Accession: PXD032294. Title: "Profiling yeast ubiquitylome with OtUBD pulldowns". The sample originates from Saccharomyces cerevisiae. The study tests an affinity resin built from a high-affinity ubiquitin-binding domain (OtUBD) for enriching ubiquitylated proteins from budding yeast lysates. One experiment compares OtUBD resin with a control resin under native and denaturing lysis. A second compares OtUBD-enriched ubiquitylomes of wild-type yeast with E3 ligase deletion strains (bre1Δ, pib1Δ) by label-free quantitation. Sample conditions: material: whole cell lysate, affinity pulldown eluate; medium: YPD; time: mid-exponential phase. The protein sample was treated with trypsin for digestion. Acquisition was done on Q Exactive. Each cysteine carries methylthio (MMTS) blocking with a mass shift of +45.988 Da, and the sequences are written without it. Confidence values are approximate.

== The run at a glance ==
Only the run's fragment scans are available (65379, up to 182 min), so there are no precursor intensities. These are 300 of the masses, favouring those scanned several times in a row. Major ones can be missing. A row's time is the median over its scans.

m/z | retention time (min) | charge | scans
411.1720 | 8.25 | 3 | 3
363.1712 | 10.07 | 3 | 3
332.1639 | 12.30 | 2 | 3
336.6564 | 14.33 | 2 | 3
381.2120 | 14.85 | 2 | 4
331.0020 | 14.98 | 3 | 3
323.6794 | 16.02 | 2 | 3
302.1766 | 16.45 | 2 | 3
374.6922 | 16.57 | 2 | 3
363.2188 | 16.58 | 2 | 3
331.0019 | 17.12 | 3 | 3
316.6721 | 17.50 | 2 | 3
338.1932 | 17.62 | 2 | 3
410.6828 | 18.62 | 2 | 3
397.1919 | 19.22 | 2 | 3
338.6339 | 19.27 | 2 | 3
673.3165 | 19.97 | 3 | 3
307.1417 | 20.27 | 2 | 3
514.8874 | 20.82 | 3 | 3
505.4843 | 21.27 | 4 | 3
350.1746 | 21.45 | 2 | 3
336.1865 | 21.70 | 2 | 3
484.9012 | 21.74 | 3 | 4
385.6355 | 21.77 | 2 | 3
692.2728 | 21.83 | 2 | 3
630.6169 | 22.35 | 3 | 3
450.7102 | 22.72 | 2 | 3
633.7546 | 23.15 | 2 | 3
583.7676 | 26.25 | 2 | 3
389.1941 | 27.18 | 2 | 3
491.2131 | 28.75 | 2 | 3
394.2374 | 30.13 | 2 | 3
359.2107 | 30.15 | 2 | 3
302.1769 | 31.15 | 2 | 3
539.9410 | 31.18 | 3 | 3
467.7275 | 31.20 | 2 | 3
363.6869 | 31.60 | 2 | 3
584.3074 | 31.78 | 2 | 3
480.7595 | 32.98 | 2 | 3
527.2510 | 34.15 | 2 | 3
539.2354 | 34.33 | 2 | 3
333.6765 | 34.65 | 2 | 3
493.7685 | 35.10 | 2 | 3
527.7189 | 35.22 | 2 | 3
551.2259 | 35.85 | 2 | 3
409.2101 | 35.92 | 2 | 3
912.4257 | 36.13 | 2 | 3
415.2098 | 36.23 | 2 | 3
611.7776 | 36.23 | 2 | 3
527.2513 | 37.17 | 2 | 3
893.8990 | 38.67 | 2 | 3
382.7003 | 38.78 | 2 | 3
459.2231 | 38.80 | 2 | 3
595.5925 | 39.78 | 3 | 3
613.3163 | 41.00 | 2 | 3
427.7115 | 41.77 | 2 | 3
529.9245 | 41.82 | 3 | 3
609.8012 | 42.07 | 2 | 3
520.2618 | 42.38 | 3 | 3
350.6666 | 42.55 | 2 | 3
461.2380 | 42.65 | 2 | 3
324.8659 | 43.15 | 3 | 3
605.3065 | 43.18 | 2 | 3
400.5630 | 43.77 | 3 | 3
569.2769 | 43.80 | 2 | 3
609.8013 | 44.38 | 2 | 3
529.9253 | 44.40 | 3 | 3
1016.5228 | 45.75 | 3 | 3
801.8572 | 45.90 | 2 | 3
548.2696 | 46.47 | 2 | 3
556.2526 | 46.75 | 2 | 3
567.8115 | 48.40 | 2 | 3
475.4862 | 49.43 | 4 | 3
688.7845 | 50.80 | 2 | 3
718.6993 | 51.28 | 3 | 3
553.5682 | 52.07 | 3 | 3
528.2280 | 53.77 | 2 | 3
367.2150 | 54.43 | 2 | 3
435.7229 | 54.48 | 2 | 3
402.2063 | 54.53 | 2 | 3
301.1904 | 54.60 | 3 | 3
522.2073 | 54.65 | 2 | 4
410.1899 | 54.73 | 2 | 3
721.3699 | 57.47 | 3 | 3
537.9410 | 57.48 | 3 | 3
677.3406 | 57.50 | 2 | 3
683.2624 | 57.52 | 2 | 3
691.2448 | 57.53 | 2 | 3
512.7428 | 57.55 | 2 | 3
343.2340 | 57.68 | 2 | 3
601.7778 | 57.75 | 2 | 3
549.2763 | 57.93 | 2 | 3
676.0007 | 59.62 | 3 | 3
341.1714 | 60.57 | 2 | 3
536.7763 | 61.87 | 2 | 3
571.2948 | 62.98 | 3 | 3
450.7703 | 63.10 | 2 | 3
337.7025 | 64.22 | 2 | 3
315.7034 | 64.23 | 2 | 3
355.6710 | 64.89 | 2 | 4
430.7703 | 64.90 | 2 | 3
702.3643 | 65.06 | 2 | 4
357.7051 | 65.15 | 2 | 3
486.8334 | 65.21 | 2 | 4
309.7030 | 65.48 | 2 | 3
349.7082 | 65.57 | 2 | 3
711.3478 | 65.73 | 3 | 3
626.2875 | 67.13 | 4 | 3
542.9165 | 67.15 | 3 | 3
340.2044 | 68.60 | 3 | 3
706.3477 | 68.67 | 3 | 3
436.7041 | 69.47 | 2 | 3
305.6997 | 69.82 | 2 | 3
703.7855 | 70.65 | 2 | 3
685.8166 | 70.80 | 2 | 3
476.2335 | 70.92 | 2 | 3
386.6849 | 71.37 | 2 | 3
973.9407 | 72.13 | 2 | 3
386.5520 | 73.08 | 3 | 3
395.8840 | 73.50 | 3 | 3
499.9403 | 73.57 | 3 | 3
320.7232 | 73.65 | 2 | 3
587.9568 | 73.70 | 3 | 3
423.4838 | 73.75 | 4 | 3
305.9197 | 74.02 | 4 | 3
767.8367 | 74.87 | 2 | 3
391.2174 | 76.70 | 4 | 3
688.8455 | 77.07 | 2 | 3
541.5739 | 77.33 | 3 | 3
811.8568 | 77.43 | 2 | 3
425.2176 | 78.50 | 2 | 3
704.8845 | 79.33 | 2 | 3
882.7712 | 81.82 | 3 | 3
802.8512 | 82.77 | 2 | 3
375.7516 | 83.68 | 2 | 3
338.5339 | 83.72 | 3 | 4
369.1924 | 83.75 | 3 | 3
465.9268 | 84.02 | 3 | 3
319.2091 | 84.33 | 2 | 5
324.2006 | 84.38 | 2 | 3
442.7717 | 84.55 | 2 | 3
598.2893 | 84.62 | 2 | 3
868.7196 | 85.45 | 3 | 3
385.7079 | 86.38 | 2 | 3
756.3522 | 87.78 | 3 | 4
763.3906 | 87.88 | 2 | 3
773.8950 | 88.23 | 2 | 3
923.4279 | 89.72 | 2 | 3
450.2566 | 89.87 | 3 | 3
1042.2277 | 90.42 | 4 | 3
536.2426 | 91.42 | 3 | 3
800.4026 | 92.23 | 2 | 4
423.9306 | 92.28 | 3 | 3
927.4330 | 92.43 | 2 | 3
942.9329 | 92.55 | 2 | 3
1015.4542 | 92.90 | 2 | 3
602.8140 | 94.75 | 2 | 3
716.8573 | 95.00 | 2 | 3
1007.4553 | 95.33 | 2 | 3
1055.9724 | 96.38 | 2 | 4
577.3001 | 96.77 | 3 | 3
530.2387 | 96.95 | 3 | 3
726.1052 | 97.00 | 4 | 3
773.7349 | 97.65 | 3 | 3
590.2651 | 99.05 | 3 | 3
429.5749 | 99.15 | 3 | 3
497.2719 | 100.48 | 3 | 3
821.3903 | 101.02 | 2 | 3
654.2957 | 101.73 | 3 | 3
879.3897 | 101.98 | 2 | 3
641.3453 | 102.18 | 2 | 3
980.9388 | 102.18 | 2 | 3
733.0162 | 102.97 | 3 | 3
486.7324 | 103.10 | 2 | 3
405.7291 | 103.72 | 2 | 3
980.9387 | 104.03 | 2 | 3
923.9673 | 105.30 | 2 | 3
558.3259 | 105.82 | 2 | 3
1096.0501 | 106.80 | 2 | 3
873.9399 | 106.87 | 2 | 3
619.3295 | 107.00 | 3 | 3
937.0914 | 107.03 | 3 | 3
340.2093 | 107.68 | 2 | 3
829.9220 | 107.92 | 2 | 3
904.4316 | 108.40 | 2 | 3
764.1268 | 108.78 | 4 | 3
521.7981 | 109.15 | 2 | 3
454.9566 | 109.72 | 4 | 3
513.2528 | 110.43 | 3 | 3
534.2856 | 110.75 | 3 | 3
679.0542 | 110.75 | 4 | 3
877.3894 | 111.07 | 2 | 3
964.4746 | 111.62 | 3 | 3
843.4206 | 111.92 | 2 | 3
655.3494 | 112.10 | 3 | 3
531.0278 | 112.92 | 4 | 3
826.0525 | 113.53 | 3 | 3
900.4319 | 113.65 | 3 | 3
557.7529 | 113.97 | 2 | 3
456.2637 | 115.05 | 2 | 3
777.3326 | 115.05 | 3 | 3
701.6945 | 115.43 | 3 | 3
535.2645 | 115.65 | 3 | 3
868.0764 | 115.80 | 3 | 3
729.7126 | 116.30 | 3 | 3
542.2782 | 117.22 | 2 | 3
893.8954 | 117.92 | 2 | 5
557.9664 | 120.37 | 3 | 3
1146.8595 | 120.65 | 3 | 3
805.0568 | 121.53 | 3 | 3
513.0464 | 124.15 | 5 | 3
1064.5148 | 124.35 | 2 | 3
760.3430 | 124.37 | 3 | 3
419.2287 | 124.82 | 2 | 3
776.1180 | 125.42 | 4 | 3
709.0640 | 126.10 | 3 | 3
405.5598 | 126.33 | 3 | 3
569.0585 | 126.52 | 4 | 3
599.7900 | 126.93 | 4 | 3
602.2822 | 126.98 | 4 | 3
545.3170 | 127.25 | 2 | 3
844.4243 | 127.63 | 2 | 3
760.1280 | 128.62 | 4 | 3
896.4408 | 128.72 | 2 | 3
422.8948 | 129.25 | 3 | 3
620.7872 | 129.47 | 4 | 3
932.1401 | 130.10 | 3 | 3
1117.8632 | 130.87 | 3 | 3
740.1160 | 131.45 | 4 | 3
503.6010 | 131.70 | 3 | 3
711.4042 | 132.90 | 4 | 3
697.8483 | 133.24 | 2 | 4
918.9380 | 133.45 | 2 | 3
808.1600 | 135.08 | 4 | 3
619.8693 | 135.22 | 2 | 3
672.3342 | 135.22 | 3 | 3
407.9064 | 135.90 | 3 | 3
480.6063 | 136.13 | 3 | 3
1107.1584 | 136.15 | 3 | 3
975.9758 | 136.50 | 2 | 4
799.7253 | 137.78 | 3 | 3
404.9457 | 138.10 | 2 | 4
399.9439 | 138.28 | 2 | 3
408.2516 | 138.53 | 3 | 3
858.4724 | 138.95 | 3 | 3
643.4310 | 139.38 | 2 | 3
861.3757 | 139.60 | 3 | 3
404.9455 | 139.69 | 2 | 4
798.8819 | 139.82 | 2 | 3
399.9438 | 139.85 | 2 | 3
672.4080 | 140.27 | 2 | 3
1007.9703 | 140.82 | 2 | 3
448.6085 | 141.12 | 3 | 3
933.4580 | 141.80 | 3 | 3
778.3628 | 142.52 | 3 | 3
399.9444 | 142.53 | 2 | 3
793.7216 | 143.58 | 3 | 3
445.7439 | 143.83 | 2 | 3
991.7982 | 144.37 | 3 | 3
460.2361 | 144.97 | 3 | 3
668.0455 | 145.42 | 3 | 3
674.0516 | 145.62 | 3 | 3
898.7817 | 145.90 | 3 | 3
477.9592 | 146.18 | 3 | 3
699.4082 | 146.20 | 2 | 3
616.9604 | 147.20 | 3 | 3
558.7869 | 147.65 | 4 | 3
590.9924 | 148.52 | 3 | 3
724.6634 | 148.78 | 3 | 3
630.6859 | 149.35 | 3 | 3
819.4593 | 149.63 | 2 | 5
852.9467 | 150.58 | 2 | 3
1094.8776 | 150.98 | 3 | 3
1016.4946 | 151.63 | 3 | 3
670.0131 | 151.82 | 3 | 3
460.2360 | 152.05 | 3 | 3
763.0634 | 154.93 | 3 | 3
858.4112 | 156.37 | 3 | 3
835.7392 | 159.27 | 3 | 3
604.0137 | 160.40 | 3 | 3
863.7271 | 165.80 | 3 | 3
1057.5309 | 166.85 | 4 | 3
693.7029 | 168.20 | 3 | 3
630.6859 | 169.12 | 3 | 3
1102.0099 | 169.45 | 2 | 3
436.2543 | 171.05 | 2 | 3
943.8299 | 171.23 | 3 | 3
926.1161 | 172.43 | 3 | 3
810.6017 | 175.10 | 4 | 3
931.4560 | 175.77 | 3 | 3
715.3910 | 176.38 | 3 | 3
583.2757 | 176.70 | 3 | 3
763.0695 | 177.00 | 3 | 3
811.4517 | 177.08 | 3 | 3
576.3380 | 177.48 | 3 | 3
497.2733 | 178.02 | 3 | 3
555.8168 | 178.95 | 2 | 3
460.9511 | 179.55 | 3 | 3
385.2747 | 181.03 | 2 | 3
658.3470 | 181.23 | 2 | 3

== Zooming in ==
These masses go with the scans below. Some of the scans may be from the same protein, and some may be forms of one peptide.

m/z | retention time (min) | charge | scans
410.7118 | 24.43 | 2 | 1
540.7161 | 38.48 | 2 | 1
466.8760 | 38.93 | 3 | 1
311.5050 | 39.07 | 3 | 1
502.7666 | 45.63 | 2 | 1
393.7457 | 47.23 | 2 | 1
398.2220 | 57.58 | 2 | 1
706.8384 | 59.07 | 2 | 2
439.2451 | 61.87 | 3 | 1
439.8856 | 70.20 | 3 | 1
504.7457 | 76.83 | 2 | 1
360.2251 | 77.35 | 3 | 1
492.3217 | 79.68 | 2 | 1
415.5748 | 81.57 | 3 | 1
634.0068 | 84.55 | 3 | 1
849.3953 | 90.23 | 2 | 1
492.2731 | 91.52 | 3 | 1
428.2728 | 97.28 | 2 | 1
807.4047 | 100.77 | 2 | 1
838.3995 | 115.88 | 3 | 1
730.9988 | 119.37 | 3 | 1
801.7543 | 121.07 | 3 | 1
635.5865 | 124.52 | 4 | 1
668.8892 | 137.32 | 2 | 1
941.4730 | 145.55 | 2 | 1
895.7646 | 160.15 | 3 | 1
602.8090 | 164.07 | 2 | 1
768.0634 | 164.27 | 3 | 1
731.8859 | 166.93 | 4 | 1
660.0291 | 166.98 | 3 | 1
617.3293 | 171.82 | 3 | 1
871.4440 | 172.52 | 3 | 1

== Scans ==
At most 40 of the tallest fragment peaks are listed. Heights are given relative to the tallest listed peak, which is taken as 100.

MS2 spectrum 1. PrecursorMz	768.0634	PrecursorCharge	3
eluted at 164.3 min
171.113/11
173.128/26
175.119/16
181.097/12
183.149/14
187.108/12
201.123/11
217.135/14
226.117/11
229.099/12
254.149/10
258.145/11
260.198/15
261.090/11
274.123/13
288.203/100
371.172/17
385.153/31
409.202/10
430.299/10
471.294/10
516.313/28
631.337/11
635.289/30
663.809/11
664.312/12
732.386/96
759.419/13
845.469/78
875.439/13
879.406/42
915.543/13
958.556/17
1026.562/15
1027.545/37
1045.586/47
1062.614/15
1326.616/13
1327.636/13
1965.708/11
Labelled peaks: 173.128 [a2], 175.119 [y1], 201.123 [b2], 288.203 [y2], 516.313 [y4], 631.337 [y5], 663.809 [b12-H2O^2], 664.312 [b12-H2O^2 13C], 732.386 [y6], 845.469 [y7], 879.406 [b8-H2O], 958.556 [y8], 1045.586 [y9], 1326.616 [b12-H2O]
Top hit: LSM[Oxidation]ESPHVNVFSILTDLDIR
Estimated confidence: probable
Other contenders: none found
Protein: Styryl dye vacuolar localization protein 3 (SVL3, Q03088)

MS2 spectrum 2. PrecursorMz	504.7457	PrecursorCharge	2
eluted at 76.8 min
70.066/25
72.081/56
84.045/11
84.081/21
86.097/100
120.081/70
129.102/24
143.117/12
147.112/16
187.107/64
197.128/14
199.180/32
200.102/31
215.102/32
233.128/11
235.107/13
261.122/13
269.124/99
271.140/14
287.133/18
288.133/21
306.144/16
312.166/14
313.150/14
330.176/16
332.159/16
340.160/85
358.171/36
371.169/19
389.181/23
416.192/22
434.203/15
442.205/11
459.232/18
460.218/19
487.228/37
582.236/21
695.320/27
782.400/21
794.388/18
Labelled peaks: 72.081 [imm V], 84.045 [imm Q-NH3], 84.081 [imm K-NH3], 86.097 [imm L/I], 129.102 [y1-H2O], 147.112 [y1], 187.107 [a2], 215.102 [b2], 269.124 [int. AQS-H2O], 287.133 [int. AQS], 389.181 [y7-NH3^2], 582.236 [y5], 695.320 [y6], 794.388 [y7]
Top hit: DVVLAQSCK
Estimated confidence: confident
Other contenders: none found
Protein: Translation initiation factor eIF2B subunit epsilon (GCD6, P32501)

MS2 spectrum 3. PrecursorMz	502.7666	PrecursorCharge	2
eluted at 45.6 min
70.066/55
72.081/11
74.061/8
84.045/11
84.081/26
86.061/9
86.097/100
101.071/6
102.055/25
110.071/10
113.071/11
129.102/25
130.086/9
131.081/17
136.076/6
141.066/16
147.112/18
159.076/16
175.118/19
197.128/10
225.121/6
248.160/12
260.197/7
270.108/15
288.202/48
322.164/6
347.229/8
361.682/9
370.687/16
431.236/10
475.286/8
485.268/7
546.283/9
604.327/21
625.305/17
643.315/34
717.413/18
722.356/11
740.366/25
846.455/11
Labelled peaks: 72.081 [imm V], 74.061 [imm T], 84.045 [imm E-H2O], 84.081 [imm K-NH3], 86.097 [imm L/I], 101.071 [imm Q], 102.055 [imm E], 129.102 [y1-H2O], 130.086 [y1-NH3], 131.081 [a2], 141.066 [b2-H2O], 147.112 [y1], 159.076 [b2], 248.160 [y2], 270.108 [b3-H2O], 347.229 [y3], 475.286 [y4], 604.327 [y5], 717.413 [y6], 846.455 [y7]
Top hit: GTEIEQVTK
Estimated confidence: confident
Other contenders: none found
Protein: Ankyrin repeat-containing protein YAR1 (YAR1, P46683)

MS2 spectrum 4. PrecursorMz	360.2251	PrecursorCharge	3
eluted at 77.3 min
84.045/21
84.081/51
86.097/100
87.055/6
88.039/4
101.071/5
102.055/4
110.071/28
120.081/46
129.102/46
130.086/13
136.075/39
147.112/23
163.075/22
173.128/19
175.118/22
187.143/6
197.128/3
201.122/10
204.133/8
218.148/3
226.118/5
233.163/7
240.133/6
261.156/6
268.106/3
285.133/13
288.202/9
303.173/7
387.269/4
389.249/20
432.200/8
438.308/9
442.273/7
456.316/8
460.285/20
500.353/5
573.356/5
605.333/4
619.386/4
Labelled peaks: 84.081 [imm K-NH3], 86.097 [imm L/I], 136.075 [imm Y], 175.118 [y1], 288.202 [y2], 303.173 [y5-H2O^2], 389.249 [y3], 438.308 [b4-H2O], 442.273 [y4-H2O], 456.316 [b4], 460.285 [y4], 605.333 [y5-H2O]
Top hit: KLLTYATLR
Estimated confidence: confident
Other contenders: none found
Protein: Atypical kinase COQ8, mitochondrial (COQ8, P27697)

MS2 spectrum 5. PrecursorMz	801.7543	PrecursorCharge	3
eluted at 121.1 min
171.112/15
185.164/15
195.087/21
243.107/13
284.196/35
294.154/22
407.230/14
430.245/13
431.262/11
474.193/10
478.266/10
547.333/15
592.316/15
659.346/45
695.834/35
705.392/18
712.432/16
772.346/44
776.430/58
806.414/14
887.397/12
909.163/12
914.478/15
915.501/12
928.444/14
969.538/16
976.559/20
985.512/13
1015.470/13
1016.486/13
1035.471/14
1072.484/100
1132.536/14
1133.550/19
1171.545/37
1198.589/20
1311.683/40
Labelled peaks: 185.164 [a2], 407.230 [y3], 478.266 [y4], 592.316 [y5], 705.392 [y6], 712.432 [y7-CH4SO], 776.430 [y7], 914.478 [b8], 985.512 [b9]
Top hit: VIDKTEEVANQAESIAINAM[Oxidation]IK
Estimated confidence: probable
Other contenders: none found
Protein: Nucleoporin NUP170 (NUP170, P38181)

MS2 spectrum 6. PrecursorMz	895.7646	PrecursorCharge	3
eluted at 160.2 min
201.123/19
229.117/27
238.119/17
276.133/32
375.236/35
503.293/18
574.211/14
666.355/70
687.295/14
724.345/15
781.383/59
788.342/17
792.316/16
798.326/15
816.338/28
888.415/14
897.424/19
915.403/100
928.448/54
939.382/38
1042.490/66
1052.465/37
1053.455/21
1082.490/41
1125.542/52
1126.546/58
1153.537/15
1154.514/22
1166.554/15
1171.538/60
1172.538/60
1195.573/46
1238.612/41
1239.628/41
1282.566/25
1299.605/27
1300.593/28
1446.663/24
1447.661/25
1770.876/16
Labelled peaks: 201.123 [a2], 229.117 [b2], 276.133 [int. FQ], 375.236 [y3], 503.293 [y4], 666.355 [y5], 781.383 [y6], 788.342 [a7], 798.326 [b7-H2O], 816.338 [b7], 915.403 [b8], 928.448 [y7], 1042.490 [y8], 1082.490 [b18-H2O^2], 1125.542 [b10], 1126.546 [b10 13C], 1153.537 [y9-H2O], 1154.514 [y9-NH3], 1171.538 [y9], 1172.538 [y9 13C], 1238.612 [b11], 1282.566 [y10-NH3], 1299.605 [y10], 1446.663 [y11], 1447.661 [y11 13C]
Top hit: IDICTSHVPLIFQENFDYQSLR with an M+1 precursor
Estimated confidence: likely
Other contenders: IDICTSHVPLIFQ[Deamidated]ENFDYQSLR [unlikely]
Protein: Translation initiation factor eIF2B subunit epsilon (GCD6, P32501)

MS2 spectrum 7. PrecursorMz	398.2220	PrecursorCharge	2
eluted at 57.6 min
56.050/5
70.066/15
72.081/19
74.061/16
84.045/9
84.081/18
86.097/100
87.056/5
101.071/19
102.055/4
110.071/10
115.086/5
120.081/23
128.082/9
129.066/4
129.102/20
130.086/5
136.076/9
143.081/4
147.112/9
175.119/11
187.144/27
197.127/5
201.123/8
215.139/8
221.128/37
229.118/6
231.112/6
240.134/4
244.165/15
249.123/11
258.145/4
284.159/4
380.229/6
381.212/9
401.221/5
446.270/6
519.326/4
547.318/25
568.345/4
Labelled peaks: 74.061 [a1], 86.097 [imm L/I], 120.081 [imm F], 175.119 [y1], 201.123 [int. SL], 221.128 [a2], 231.112 [b2-H2O], 249.123 [b2], 446.270 [y4], 547.318 [y5]
Top hit: TFTSLAR
Estimated confidence: probable
Other contenders: none found
Protein: Chromatin structure-remodeling complex subunit RSC2 (RSC2, Q06488)

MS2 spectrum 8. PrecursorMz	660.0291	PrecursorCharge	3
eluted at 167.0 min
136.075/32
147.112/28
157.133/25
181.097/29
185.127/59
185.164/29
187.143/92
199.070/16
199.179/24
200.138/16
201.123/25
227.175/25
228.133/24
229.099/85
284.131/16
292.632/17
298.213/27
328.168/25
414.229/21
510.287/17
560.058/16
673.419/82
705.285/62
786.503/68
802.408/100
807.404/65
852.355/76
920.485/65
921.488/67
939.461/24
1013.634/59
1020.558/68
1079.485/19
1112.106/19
Labelled peaks: 147.112 [y1], 187.143 [y3^2], 673.419 [y6], 705.285 [b6], 786.503 [y7], 852.355 [b7], 1013.634 [y9], 1079.485 [b9]
Top hit: KEDSMNFINLLSNVLIK
Estimated confidence: confident
Other contenders: none found
Protein: Nucleoporin NUP170 (NUP170, P38181)

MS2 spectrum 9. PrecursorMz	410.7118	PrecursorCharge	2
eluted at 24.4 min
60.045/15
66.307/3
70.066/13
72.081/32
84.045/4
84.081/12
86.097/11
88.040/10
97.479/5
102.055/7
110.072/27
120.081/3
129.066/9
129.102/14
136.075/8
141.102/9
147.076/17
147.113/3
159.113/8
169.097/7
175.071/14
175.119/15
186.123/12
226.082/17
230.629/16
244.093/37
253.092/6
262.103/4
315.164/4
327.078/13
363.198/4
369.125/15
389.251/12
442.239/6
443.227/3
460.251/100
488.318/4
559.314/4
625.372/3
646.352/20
Labelled peaks: 60.045 [a1], 70.066 [imm P], 72.081 [imm V], 147.076 [a2], 175.071 [b2], 175.119 [y1], 230.629 [y4^2], 244.093 [b3-H2O], 262.103 [b3], 315.164 [y6-NH3^2], 363.198 [y3], 442.239 [y4-H2O], 443.227 [y4-NH3], 460.251 [y4], 559.314 [y5], 646.352 [y6]
Top hit: SSSVPTSR
Estimated confidence: confident
Other contenders: none found
Protein: Atypical kinase COQ8, mitochondrial (COQ8, P27697)

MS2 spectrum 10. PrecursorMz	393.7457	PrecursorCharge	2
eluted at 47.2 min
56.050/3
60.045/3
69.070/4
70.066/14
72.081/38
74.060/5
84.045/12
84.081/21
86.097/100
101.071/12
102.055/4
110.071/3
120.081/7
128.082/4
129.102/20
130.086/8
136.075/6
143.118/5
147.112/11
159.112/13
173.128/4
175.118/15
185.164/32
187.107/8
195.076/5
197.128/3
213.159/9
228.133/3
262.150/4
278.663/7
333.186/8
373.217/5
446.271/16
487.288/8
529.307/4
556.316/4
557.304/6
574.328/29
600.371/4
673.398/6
Labelled peaks: 60.045 [imm S], 72.081 [imm V], 84.045 [imm Q-NH3], 86.097 [imm L/I], 101.071 [imm Q], 175.118 [y1], 185.164 [a2], 213.159 [b2], 228.133 [int. VQ], 262.150 [y2], 278.663 [y5-H2O^2], 333.186 [y3], 446.271 [y4], 556.316 [y5-H2O], 557.304 [y5-NH3], 574.328 [y5], 673.398 [y6]
Top hit: IVQLASR
Estimated confidence: confident
Other contenders: none found
Protein: Nucleoporin NUP170 (NUP170, P38181)

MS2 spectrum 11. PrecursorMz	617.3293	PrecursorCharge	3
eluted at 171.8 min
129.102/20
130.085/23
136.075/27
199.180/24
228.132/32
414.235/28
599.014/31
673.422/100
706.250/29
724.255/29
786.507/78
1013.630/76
Against scan 8, this peptide measures about 128.10 Da lighter. Shared peaks include scan 8's y6, y7 and y9. Shifted by that mass: that scan's b7 to 724.255 (b6 here).
Labelled peaks: 129.102 [y1-H2O], 130.085 [y1-NH3], 414.235 [int. LSNV], 673.422 [y6], 706.250 [b6-H2O], 724.255 [b6], 786.507 [y7], 1013.630 [y9]
Top hit: EDSMNFINLLSNVLIK
Estimated confidence: probable
Other contenders: none found
Protein: Nucleoporin NUP170 (NUP170, P38181)

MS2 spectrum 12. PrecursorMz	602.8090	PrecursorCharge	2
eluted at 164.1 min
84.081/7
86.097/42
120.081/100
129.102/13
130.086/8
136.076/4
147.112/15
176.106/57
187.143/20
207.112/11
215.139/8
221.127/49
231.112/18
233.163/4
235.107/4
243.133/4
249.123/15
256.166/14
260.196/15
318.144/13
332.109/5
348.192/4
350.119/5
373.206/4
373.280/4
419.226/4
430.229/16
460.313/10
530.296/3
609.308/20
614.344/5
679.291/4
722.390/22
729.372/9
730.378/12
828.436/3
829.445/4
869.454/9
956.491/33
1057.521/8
Labelled peaks: 84.081 [imm K-NH3], 86.097 [imm L/I], 120.081 [imm F], 129.102 [y1-H2O], 130.086 [y1-NH3], 147.112 [y1], 207.112 [int. SF-CO], 221.127 [a2], 231.112 [b2-H2O], 235.107 [int. SF], 249.123 [b2], 260.196 [y2], 318.144 [b3-H2O], 332.109 [int. LCS-H2O], 348.192 [int. SFL], 350.119 [int. LCS], 373.280 [y3], 460.313 [y4], 609.308 [y5], 722.390 [y6], 869.454 [y7], 956.491 [y8], 1057.521 [y9]
Top hit: FTSFLCSILK
Estimated confidence: confident
Other contenders: none found
Protein: ATP-dependent RNA helicase MSS116, mitochondrial (MSS116, P15424)

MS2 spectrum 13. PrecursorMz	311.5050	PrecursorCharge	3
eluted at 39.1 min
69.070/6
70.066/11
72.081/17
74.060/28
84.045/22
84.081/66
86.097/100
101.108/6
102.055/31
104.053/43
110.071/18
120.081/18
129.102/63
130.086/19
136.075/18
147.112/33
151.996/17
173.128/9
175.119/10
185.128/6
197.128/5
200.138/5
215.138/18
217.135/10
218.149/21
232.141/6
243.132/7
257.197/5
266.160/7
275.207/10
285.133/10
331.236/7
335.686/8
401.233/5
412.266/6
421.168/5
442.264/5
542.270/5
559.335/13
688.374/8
Labelled peaks: 74.060 [y1^2], 84.045 [imm E-H2O], 84.081 [imm K-NH3], 86.097 [imm L/I], 101.108 [imm K], 102.055 [imm E], 104.053 [imm M], 110.071 [imm H], 120.081 [imm F], 129.102 [y1-H2O], 130.086 [y1-NH3], 147.112 [y1], 215.138 [int. LE-CO], 217.135 [a2], 243.132 [int. LE], 257.197 [y2-H2O], 266.160 [int. HK], 275.207 [y2], 285.133 [int. FH], 335.686 [y5-H2O^2], 401.233 [y6^2], 412.266 [y3], 542.270 [int. EFHK], 559.335 [y4], 688.374 [y5]
Top hit: MLEFHKK
Estimated confidence: confident
Other contenders: none found
Protein: Translation initiation factor eIF2B subunit epsilon (GCD6, P32501)

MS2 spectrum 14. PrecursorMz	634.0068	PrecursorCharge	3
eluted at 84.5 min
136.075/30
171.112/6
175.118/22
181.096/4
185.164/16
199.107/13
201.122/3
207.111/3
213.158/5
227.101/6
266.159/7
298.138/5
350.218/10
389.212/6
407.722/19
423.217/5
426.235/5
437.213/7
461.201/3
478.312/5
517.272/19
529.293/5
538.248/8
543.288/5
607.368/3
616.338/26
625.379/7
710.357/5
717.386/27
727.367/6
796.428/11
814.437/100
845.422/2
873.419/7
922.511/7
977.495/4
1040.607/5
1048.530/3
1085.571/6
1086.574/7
Labelled peaks: none
Top hit: not identified

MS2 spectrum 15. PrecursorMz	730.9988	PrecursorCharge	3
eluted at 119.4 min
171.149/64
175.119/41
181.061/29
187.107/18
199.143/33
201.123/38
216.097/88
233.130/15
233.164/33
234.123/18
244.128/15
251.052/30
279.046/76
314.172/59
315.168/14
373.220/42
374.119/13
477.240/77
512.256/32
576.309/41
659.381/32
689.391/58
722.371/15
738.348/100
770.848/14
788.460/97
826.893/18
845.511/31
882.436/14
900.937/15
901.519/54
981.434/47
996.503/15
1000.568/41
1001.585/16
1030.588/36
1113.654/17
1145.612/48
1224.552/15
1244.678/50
Labelled peaks: 175.119 [y1], 251.052 [a2], 279.046 [b2], 374.119 [b3-H2O], 512.256 [y4], 738.348 [y6], 826.893 [y14^2], 981.434 [y8], 1224.552 [y10]
Top hit: ECLFLDTVDKNEPEAHER
Estimated confidence: probable
Other contenders: none found
Protein: ATP-dependent RNA helicase MSS116, mitochondrial (MSS116, P15424)

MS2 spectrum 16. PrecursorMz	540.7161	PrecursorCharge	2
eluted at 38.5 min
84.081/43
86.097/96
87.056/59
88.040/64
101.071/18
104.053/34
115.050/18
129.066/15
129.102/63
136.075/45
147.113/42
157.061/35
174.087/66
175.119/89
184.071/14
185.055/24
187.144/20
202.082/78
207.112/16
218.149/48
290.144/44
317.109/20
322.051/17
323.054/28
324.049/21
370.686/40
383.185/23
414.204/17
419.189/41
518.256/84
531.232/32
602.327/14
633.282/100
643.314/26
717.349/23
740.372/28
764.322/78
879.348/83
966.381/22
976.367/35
Labelled peaks: 87.056 [a1], 88.040 [imm D], 104.053 [imm M], 174.087 [a2], 175.119 [y1], 184.071 [b2-H2O], 185.055 [b2-NH3], 202.082 [b2], 290.144 [y2], 317.109 [b3], 419.189 [y3], 518.256 [y4], 633.282 [y5], 764.322 [y6], 879.348 [y7], 966.381 [y8]
Top hit: NSDMDVEDR
Estimated confidence: confident
Other contenders: none found
Protein: Translation initiation factor eIF2B subunit epsilon (GCD6, P32501)

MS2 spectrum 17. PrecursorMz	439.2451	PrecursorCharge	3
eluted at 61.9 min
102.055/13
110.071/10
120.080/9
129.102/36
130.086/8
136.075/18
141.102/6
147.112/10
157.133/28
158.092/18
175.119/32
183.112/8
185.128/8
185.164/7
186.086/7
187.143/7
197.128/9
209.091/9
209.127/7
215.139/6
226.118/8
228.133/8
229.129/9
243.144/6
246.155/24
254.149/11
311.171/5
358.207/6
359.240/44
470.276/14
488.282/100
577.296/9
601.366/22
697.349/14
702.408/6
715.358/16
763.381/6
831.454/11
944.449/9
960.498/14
Labelled peaks: 102.055 [imm E], 158.092 [y1-NH3], 175.119 [y1], 209.127 [y3^2], 311.171 [b3-H2O], 470.276 [y4-H2O], 488.282 [y4], 601.366 [y5], 697.349 [b6-H2O], 715.358 [b6]
Top hit: SQLKEELAEIR
Estimated confidence: probable
Other contenders: LNKEETIELAR [unlikely]
Protein: DNA mismatch repair protein MSH3 (MSH3, P25336)

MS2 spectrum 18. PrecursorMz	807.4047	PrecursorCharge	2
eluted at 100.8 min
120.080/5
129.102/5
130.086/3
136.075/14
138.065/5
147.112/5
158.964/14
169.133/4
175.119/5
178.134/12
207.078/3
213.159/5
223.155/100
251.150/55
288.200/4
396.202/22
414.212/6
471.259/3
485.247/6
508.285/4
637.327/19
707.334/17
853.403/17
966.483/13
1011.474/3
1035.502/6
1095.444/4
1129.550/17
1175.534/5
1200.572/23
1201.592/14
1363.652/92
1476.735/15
Labelled peaks: 136.075 [imm Y], 175.119 [y1], 223.155 [a2], 251.150 [b2], 396.202 [b3-H2O], 414.212 [b3], 485.247 [b4], 508.285 [y4], 637.327 [y5], 853.403 [y7], 966.483 [y8], 1129.550 [y9], 1200.572 [y10], 1363.652 [y11], 1476.735 [y12]
Top hit: HIYAYLTDEYAVR
Estimated confidence: confident
Other contenders: none found
Protein: Translation initiation factor eIF2B subunit epsilon (GCD6, P32501)

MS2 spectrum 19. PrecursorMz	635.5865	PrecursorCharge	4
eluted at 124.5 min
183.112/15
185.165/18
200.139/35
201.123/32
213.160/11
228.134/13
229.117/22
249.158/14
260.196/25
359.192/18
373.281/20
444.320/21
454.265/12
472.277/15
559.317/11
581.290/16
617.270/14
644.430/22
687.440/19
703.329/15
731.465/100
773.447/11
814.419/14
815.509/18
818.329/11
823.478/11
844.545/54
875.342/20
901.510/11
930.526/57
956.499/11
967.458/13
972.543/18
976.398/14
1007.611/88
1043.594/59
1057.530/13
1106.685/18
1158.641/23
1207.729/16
Labelled peaks: 260.196 [y2], 359.192 [int. TKE], 373.281 [y3], 444.320 [y4], 644.430 [y6], 731.465 [y7], 844.545 [y8], 1007.611 [y9], 1106.685 [y10], 1207.729 [y11]
Top hit: VGSADTGRDDTKETVYISSIALLK
Estimated confidence: probable
Other contenders: none found
Protein: Ubiquitin carboxyl-terminal hydrolase RPN11 (RPN11, P43588)

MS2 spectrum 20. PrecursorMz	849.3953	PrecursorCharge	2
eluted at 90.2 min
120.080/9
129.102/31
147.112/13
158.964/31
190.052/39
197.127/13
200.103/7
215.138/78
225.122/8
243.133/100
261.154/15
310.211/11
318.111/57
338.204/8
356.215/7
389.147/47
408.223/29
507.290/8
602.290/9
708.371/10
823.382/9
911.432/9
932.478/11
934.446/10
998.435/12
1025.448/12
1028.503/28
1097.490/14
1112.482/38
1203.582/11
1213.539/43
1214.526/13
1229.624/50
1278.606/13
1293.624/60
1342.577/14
Labelled peaks: 120.080 [imm F], 129.102 [y1-H2O], 147.112 [y1], 215.138 [a2], 225.122 [b2-H2O], 243.133 [b2], 261.154 [y2], 338.204 [b3-H2O], 356.215 [b3], 408.223 [y3], 507.290 [y4], 708.371 [y6], 823.382 [y7], 1025.448 [y9], 1112.482 [y10], 1213.539 [y11], 1342.577 [y12]
Top hit: ELIETSDSDNSVFNK
Estimated confidence: confident
Other contenders: none found
Protein: Nucleoporin NUP170 (NUP170, P38181)

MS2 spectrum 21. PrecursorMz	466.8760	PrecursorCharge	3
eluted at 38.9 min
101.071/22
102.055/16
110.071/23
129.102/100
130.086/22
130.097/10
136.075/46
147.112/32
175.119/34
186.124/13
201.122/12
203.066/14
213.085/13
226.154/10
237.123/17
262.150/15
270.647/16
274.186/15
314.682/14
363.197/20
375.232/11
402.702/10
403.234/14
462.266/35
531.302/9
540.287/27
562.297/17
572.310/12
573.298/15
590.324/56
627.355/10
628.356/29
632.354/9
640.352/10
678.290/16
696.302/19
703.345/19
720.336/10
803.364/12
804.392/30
Labelled peaks: 102.055 [imm E], 110.071 [imm H], 136.075 [imm Y], 175.119 [y1], 270.647 [y4^2], 274.186 [y2], 402.702 [y6^2], 403.234 [y3], 540.287 [y4], 703.345 [y5], 804.392 [y6]
Top hit: M[Oxidation]SM[Oxidation]NVTYHEVR
Estimated confidence: confident
Other contenders: none found
Protein: Translation initiation factor eIF2B subunit epsilon (GCD6, P32501)

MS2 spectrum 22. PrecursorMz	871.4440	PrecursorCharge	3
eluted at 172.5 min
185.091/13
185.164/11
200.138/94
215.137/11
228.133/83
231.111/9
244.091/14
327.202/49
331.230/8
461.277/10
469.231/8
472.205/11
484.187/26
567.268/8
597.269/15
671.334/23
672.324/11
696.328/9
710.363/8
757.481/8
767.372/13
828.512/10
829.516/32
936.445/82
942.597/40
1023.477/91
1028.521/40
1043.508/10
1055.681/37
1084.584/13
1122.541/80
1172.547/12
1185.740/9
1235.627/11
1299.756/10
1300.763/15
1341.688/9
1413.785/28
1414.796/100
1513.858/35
Labelled peaks: 244.091 [b3], 472.205 [b5], 484.187 [y4], 597.269 [y5], 672.324 [b7], 710.363 [y6], 936.445 [y8], 1023.477 [y9], 1028.521 [b10], 1122.541 [y10], 1235.627 [y11]
Top hit: AGDLDSLKDIFTTLVSPELLSTCK
Estimated confidence: probable
Other contenders: none found
Protein: Ankyrin repeat-containing protein YAR1 (YAR1, P46683)

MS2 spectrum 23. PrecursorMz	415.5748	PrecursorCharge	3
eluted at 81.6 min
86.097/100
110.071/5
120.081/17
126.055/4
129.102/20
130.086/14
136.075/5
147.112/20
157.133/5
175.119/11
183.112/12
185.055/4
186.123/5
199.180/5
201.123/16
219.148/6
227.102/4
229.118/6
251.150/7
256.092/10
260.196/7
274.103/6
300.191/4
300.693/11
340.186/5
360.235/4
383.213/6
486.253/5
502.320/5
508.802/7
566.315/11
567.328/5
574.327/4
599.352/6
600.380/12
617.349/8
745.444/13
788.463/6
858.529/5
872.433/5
Labelled peaks: 86.097 [imm L/I], 129.102 [y1-H2O], 130.086 [y1-NH3], 147.112 [y1], 201.123 [a2], 229.118 [b2], 256.092 [int. DSA-H2O], 260.196 [y2], 274.103 [int. DSA], 486.253 [int. IKDE], 502.320 [y4], 508.802 [y9^2], 566.315 [y10^2], 617.349 [y5], 745.444 [y6], 858.529 [y7], 872.433 [b8]
Top hit: IDSAIKDELIK
Estimated confidence: confident
Other contenders: none found
Protein: Nucleoporin NUP170 (NUP170, P38181)

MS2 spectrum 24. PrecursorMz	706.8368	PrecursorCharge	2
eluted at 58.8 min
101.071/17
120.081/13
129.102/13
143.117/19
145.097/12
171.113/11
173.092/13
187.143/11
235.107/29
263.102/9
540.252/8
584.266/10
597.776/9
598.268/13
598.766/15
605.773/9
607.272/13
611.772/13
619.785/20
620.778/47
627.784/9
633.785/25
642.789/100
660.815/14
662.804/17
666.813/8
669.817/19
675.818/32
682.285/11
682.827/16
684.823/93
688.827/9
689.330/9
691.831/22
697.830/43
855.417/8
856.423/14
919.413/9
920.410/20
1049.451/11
Labelled peaks: none
Top hit: unidentified

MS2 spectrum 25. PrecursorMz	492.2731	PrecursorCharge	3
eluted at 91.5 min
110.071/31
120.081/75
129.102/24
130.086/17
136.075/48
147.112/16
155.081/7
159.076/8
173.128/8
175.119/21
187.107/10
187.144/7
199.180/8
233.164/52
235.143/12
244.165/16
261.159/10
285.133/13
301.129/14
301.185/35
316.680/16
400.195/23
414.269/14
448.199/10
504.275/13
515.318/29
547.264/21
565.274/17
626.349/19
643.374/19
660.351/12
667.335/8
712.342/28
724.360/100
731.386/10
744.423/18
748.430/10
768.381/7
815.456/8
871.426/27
Labelled peaks: 110.071 [imm H], 120.081 [imm F], 129.102 [y1-H2O], 130.086 [y1-NH3], 136.075 [imm Y], 147.112 [y1], 155.081 [int. GP], 233.164 [int. FI-CO], 235.143 [a2], 244.165 [y2], 261.159 [int. FI], 285.133 [int. HF], 301.129 [int. YH], 301.185 [y3], 400.195 [b3], 414.269 [y4], 448.199 [int. YHF], 515.318 [y5], 547.264 [b4], 626.349 [y6-NH3], 643.374 [y6], 660.351 [b5], 731.386 [b6], 744.423 [y7], 815.456 [y8]
Top hit: VYHFIATQTLGPK
Estimated confidence: confident
Other contenders: none found
Protein: Translation initiation factor eIF2B subunit epsilon (GCD6, P32501)

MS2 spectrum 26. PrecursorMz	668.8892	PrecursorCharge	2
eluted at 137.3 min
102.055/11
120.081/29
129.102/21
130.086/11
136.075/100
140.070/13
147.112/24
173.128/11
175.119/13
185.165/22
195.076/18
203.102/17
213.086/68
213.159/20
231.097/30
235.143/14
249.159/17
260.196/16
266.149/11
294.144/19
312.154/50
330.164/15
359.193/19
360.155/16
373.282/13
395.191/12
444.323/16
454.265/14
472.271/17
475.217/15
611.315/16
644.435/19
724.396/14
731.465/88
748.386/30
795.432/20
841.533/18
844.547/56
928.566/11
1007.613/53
Against scan 19, this peptide measures about 1202.55 Da lighter. The peaks in common include scan 19's y2, y3, y4, y6, y7, y8 and y9.
Labelled peaks: 102.055 [a1], 129.102 [y1-H2O], 130.086 [y1-NH3], 136.075 [imm Y], 147.112 [y1], 203.102 [a2], 213.086 [b2-H2O], 231.097 [b2], 260.196 [y2], 312.154 [b3-H2O], 330.164 [b3], 359.193 [int. SSIA], 373.282 [y3], 444.323 [y4], 475.217 [b4-H2O], 644.435 [y6], 731.465 [y7], 844.547 [y8], 1007.613 [y9]
Top hit: ETVYISSIALLK
Estimated confidence: confident
Other contenders: none found
Protein: Ubiquitin carboxyl-terminal hydrolase RPN11 (RPN11, P43588)

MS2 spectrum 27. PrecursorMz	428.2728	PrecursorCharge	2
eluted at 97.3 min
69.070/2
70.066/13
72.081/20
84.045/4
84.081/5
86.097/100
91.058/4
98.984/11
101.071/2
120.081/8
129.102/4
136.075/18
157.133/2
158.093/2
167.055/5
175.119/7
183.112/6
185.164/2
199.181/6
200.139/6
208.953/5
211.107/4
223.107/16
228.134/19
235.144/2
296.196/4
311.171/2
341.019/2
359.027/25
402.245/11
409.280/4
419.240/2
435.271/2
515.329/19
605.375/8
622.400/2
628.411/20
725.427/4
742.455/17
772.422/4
Labelled peaks: 72.081 [imm V], 84.045 [imm Q-NH3], 86.097 [imm L/I], 101.071 [imm Q], 158.093 [y1-NH3], 175.119 [y1], 200.139 [a2], 211.107 [b2-NH3], 228.134 [b2], 402.245 [y3], 515.329 [y4], 628.411 [y5], 725.427 [y6-NH3], 742.455 [y6]
Top hit: INLLQVR
Estimated confidence: confident
Other contenders: none found
Protein: Suppressor of lethality of KEX2 GAS1 double null mutant protein 1 (SKG1, P36169)

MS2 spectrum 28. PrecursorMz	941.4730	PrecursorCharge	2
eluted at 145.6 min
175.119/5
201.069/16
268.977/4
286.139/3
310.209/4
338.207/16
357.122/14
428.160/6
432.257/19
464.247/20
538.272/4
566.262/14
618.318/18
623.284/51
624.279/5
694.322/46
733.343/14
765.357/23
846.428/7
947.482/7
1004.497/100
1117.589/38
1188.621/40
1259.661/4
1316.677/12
Labelled peaks: none
Top hit: unknown

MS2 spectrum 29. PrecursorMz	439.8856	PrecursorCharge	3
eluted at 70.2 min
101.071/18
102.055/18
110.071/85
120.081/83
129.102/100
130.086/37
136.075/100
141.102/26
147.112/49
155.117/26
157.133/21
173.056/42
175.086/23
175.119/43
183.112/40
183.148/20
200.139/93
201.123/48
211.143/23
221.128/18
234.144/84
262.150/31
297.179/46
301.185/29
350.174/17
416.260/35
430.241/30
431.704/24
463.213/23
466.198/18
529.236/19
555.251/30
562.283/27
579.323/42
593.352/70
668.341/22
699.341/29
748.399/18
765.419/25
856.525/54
Labelled peaks: 110.071 [imm H], 129.102 [y1-H2O], 130.086 [y1-NH3], 136.075 [imm Y], 147.112 [y1], 200.139 [a2], 234.144 [y2], 350.174 [y6^2], 431.704 [y7^2], 463.213 [y4], 529.236 [int. DLYH], 562.283 [y5], 699.341 [y6]
Top hit: NIDLYHVNDSK
Estimated confidence: confident
Other contenders: none found
Protein: Styryl dye vacuolar localization protein 3 (SVL3, Q03088)

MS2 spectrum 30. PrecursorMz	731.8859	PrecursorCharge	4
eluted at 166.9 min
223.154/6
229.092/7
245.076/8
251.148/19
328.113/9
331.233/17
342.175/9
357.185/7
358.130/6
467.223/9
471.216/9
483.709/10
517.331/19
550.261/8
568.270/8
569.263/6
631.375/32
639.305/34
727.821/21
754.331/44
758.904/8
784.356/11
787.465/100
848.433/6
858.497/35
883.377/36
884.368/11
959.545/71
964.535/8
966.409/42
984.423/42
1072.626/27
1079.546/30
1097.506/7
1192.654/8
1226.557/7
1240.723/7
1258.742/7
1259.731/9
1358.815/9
Labelled peaks: 223.154 [a2], 229.092 [int. NN], 245.076 [int. DE], 251.148 [b2], 331.233 [y3], 342.175 [int. NNI], 467.223 [b4], 471.216 [int. LENN], 483.709 [b9-H2O^2], 517.331 [y5], 550.261 [b5-H2O], 568.270 [b5], 631.375 [y6], 639.305 [b6], 727.821 [b13^2], 754.331 [b7], 784.356 [b14^2], 787.465 [y8], 858.497 [y9], 883.377 [b8], 959.545 [y10], 966.409 [b9-H2O], 984.423 [b9], 1072.626 [y11], 1097.506 [b10], 1226.557 [b11], 1240.723 [y13-H2O], 1258.742 [y13]
Top hit: HLSETADETLENNIVSVLTAGVNSVAIK
Estimated confidence: confident
Other contenders: none found
Protein: Ubiquitin carboxyl-terminal hydrolase RPN11 (RPN11, P43588)

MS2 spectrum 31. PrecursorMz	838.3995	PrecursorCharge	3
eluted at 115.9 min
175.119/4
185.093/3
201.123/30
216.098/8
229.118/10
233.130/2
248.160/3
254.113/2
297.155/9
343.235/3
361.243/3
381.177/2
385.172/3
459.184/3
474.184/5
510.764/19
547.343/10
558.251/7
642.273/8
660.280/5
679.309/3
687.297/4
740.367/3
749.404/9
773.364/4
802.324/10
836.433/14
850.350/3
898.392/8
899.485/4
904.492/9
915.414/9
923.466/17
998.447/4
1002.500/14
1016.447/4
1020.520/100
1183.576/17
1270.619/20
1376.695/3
Labelled peaks: 185.093 [int. PS], 201.123 [a2], 216.098 [int. TN], 229.118 [b2], 248.160 [y2], 343.235 [y3-H2O], 361.243 [y3], 459.184 [int. SNQE], 474.184 [int. PSSSD], 510.764 [y10^2], 547.343 [y5], 558.251 [b5], 687.297 [b6], 740.367 [y14-H2O^2], 749.404 [y7], 802.324 [b7], 836.433 [y8], 898.392 [b8-NH3], 915.414 [b8], 923.466 [y9], 998.447 [b9-H2O], 1002.500 [y10-H2O], 1016.447 [b9], 1020.520 [y10], 1183.576 [y11], 1270.619 [y12]
Top hit: DISNQEDITNISYPSSSDSVLTK
Estimated confidence: confident
Other contenders: none found
Protein: Small ribosomal subunit protein uS11m (MRPS18, P42847)

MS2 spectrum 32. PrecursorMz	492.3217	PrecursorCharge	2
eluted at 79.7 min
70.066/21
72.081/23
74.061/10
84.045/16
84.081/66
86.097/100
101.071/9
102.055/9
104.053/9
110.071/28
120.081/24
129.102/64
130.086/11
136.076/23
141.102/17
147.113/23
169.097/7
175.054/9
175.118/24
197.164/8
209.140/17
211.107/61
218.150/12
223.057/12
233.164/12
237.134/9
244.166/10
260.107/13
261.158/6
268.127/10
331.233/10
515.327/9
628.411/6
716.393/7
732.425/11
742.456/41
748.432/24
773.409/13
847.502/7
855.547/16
Compared with scan 27, this peptide measures about 128.10 Da heavier. Shared peaks include scan 27's y1, y4, y5 and y6.
Labelled peaks: 72.081 [imm V], 84.045 [imm Q-NH3], 84.081 [imm K-NH3], 86.097 [imm L/I], 101.071 [imm Q], 175.118 [y1], 515.327 [y4], 628.411 [y5], 742.456 [y6], 855.547 [y7]
Top hit: KINLLQVR
Estimated confidence: confident
Other contenders: none found
Protein: Suppressor of lethality of KEX2 GAS1 double null mutant protein 1 (SKG1, P36169)

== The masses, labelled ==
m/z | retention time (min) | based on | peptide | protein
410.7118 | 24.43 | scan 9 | SSSVPTSR | COQ8
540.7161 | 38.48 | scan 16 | NSDMDVEDR | GCD6
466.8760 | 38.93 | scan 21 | M[Oxidation]SM[Oxidation]NVTYHEVR | GCD6
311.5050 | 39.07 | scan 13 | MLEFHKK | GCD6
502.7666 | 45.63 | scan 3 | GTEIEQVTK | YAR1
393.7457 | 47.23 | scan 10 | IVQLASR | NUP170
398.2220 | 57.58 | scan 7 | TFTSLAR | RSC2
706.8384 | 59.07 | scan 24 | unassigned | -
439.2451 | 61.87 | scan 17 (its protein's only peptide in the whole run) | SQLKEELAEIR | MSH3 (rests on one peptide)
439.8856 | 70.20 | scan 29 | NIDLYHVNDSK | SVL3
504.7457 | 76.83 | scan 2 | DVVLAQSCK | GCD6
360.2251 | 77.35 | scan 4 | KLLTYATLR | COQ8
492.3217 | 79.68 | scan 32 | KINLLQVR | SKG1
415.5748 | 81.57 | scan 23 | IDSAIKDELIK | NUP170
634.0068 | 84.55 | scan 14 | unassigned | -
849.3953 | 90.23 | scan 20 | ELIETSDSDNSVFNK | NUP170
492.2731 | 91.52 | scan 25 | VYHFIATQTLGPK | GCD6
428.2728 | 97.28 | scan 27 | INLLQVR | SKG1
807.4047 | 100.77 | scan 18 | HIYAYLTDEYAVR | GCD6
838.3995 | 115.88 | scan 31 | DISNQEDITNISYPSSSDSVLTK | MRPS18
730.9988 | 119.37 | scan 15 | ECLFLDTVDKNEPEAHER | MSS116
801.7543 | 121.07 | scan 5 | VIDKTEEVANQAESIAINAM[Oxidation]IK | NUP170
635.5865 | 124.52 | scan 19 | VGSADTGRDDTKETVYISSIALLK | RPN11
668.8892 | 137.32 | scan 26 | ETVYISSIALLK | RPN11
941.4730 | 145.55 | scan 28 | unassigned | -
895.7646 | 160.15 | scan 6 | IDICTSHVPLIFQENFDYQSLR with an M+1 precursor (uncertain) | GCD6
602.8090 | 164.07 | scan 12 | FTSFLCSILK | MSS116
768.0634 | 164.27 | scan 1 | LSM[Oxidation]ESPHVNVFSILTDLDIR | SVL3
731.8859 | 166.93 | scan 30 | HLSETADETLENNIVSVLTAGVNSVAIK | RPN11
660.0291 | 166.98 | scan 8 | KEDSMNFINLLSNVLIK | NUP170
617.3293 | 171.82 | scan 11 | EDSMNFINLLSNVLIK | NUP170
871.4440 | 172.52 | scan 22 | AGDLDSLKDIFTTLVSPELLSTCK | YAR1

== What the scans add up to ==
- Scans 1 and 29: 2 peptides of Styryl dye vacuolar localization protein 3 (SVL3, Q03088). These scans cover residues 29-39 and 126-145 of its 825 residues.
- Scans 2, 6, 13, 16, 18, 21 and 25: 7 peptides of Translation initiation factor eIF2B subunit epsilon (GCD6, P32501). These scans cover residues 18-26, 148-154, 235-256, 272-284, 330-338, 575-585 and 596-608 of its 712 residues.
- Scans 3 and 22: 2 peptides of Ankyrin repeat-containing protein YAR1 (YAR1, P46683). These scans cover residues 22-45 and 174-182 of its 200 residues.
- Scans 4 and 9: 2 peptides of Atypical kinase COQ8, mitochondrial (COQ8, P27697). These scans cover residues 67-74 and 382-390 of its 501 residues.
- Scans 5, 8, 10, 11, 20 and 23: 6 peptides of Nucleoporin NUP170 (NUP170, P38181). These scans cover residues 877-898, 1255-1261, 1285-1295, 1357-1373 and 1432-1446 of its 1502 residues.
- Scans 12 and 15: 2 peptides of ATP-dependent RNA helicase MSS116, mitochondrial (MSS116, P15424). These scans cover residues 324-341 and 385-394 of its 664 residues.
- Scans 19, 26 and 30: 3 peptides of Ubiquitin carboxyl-terminal hydrolase RPN11 (RPN11, P43588). These scans cover residues 13-36 and 279-306 of its 306 residues.
- Scans 27 and 32: 2 peptides of Suppressor of lethality of KEX2 GAS1 double null mutant protein 1 (SKG1, P36169). These scans cover residues 123-130 of its 355 residues.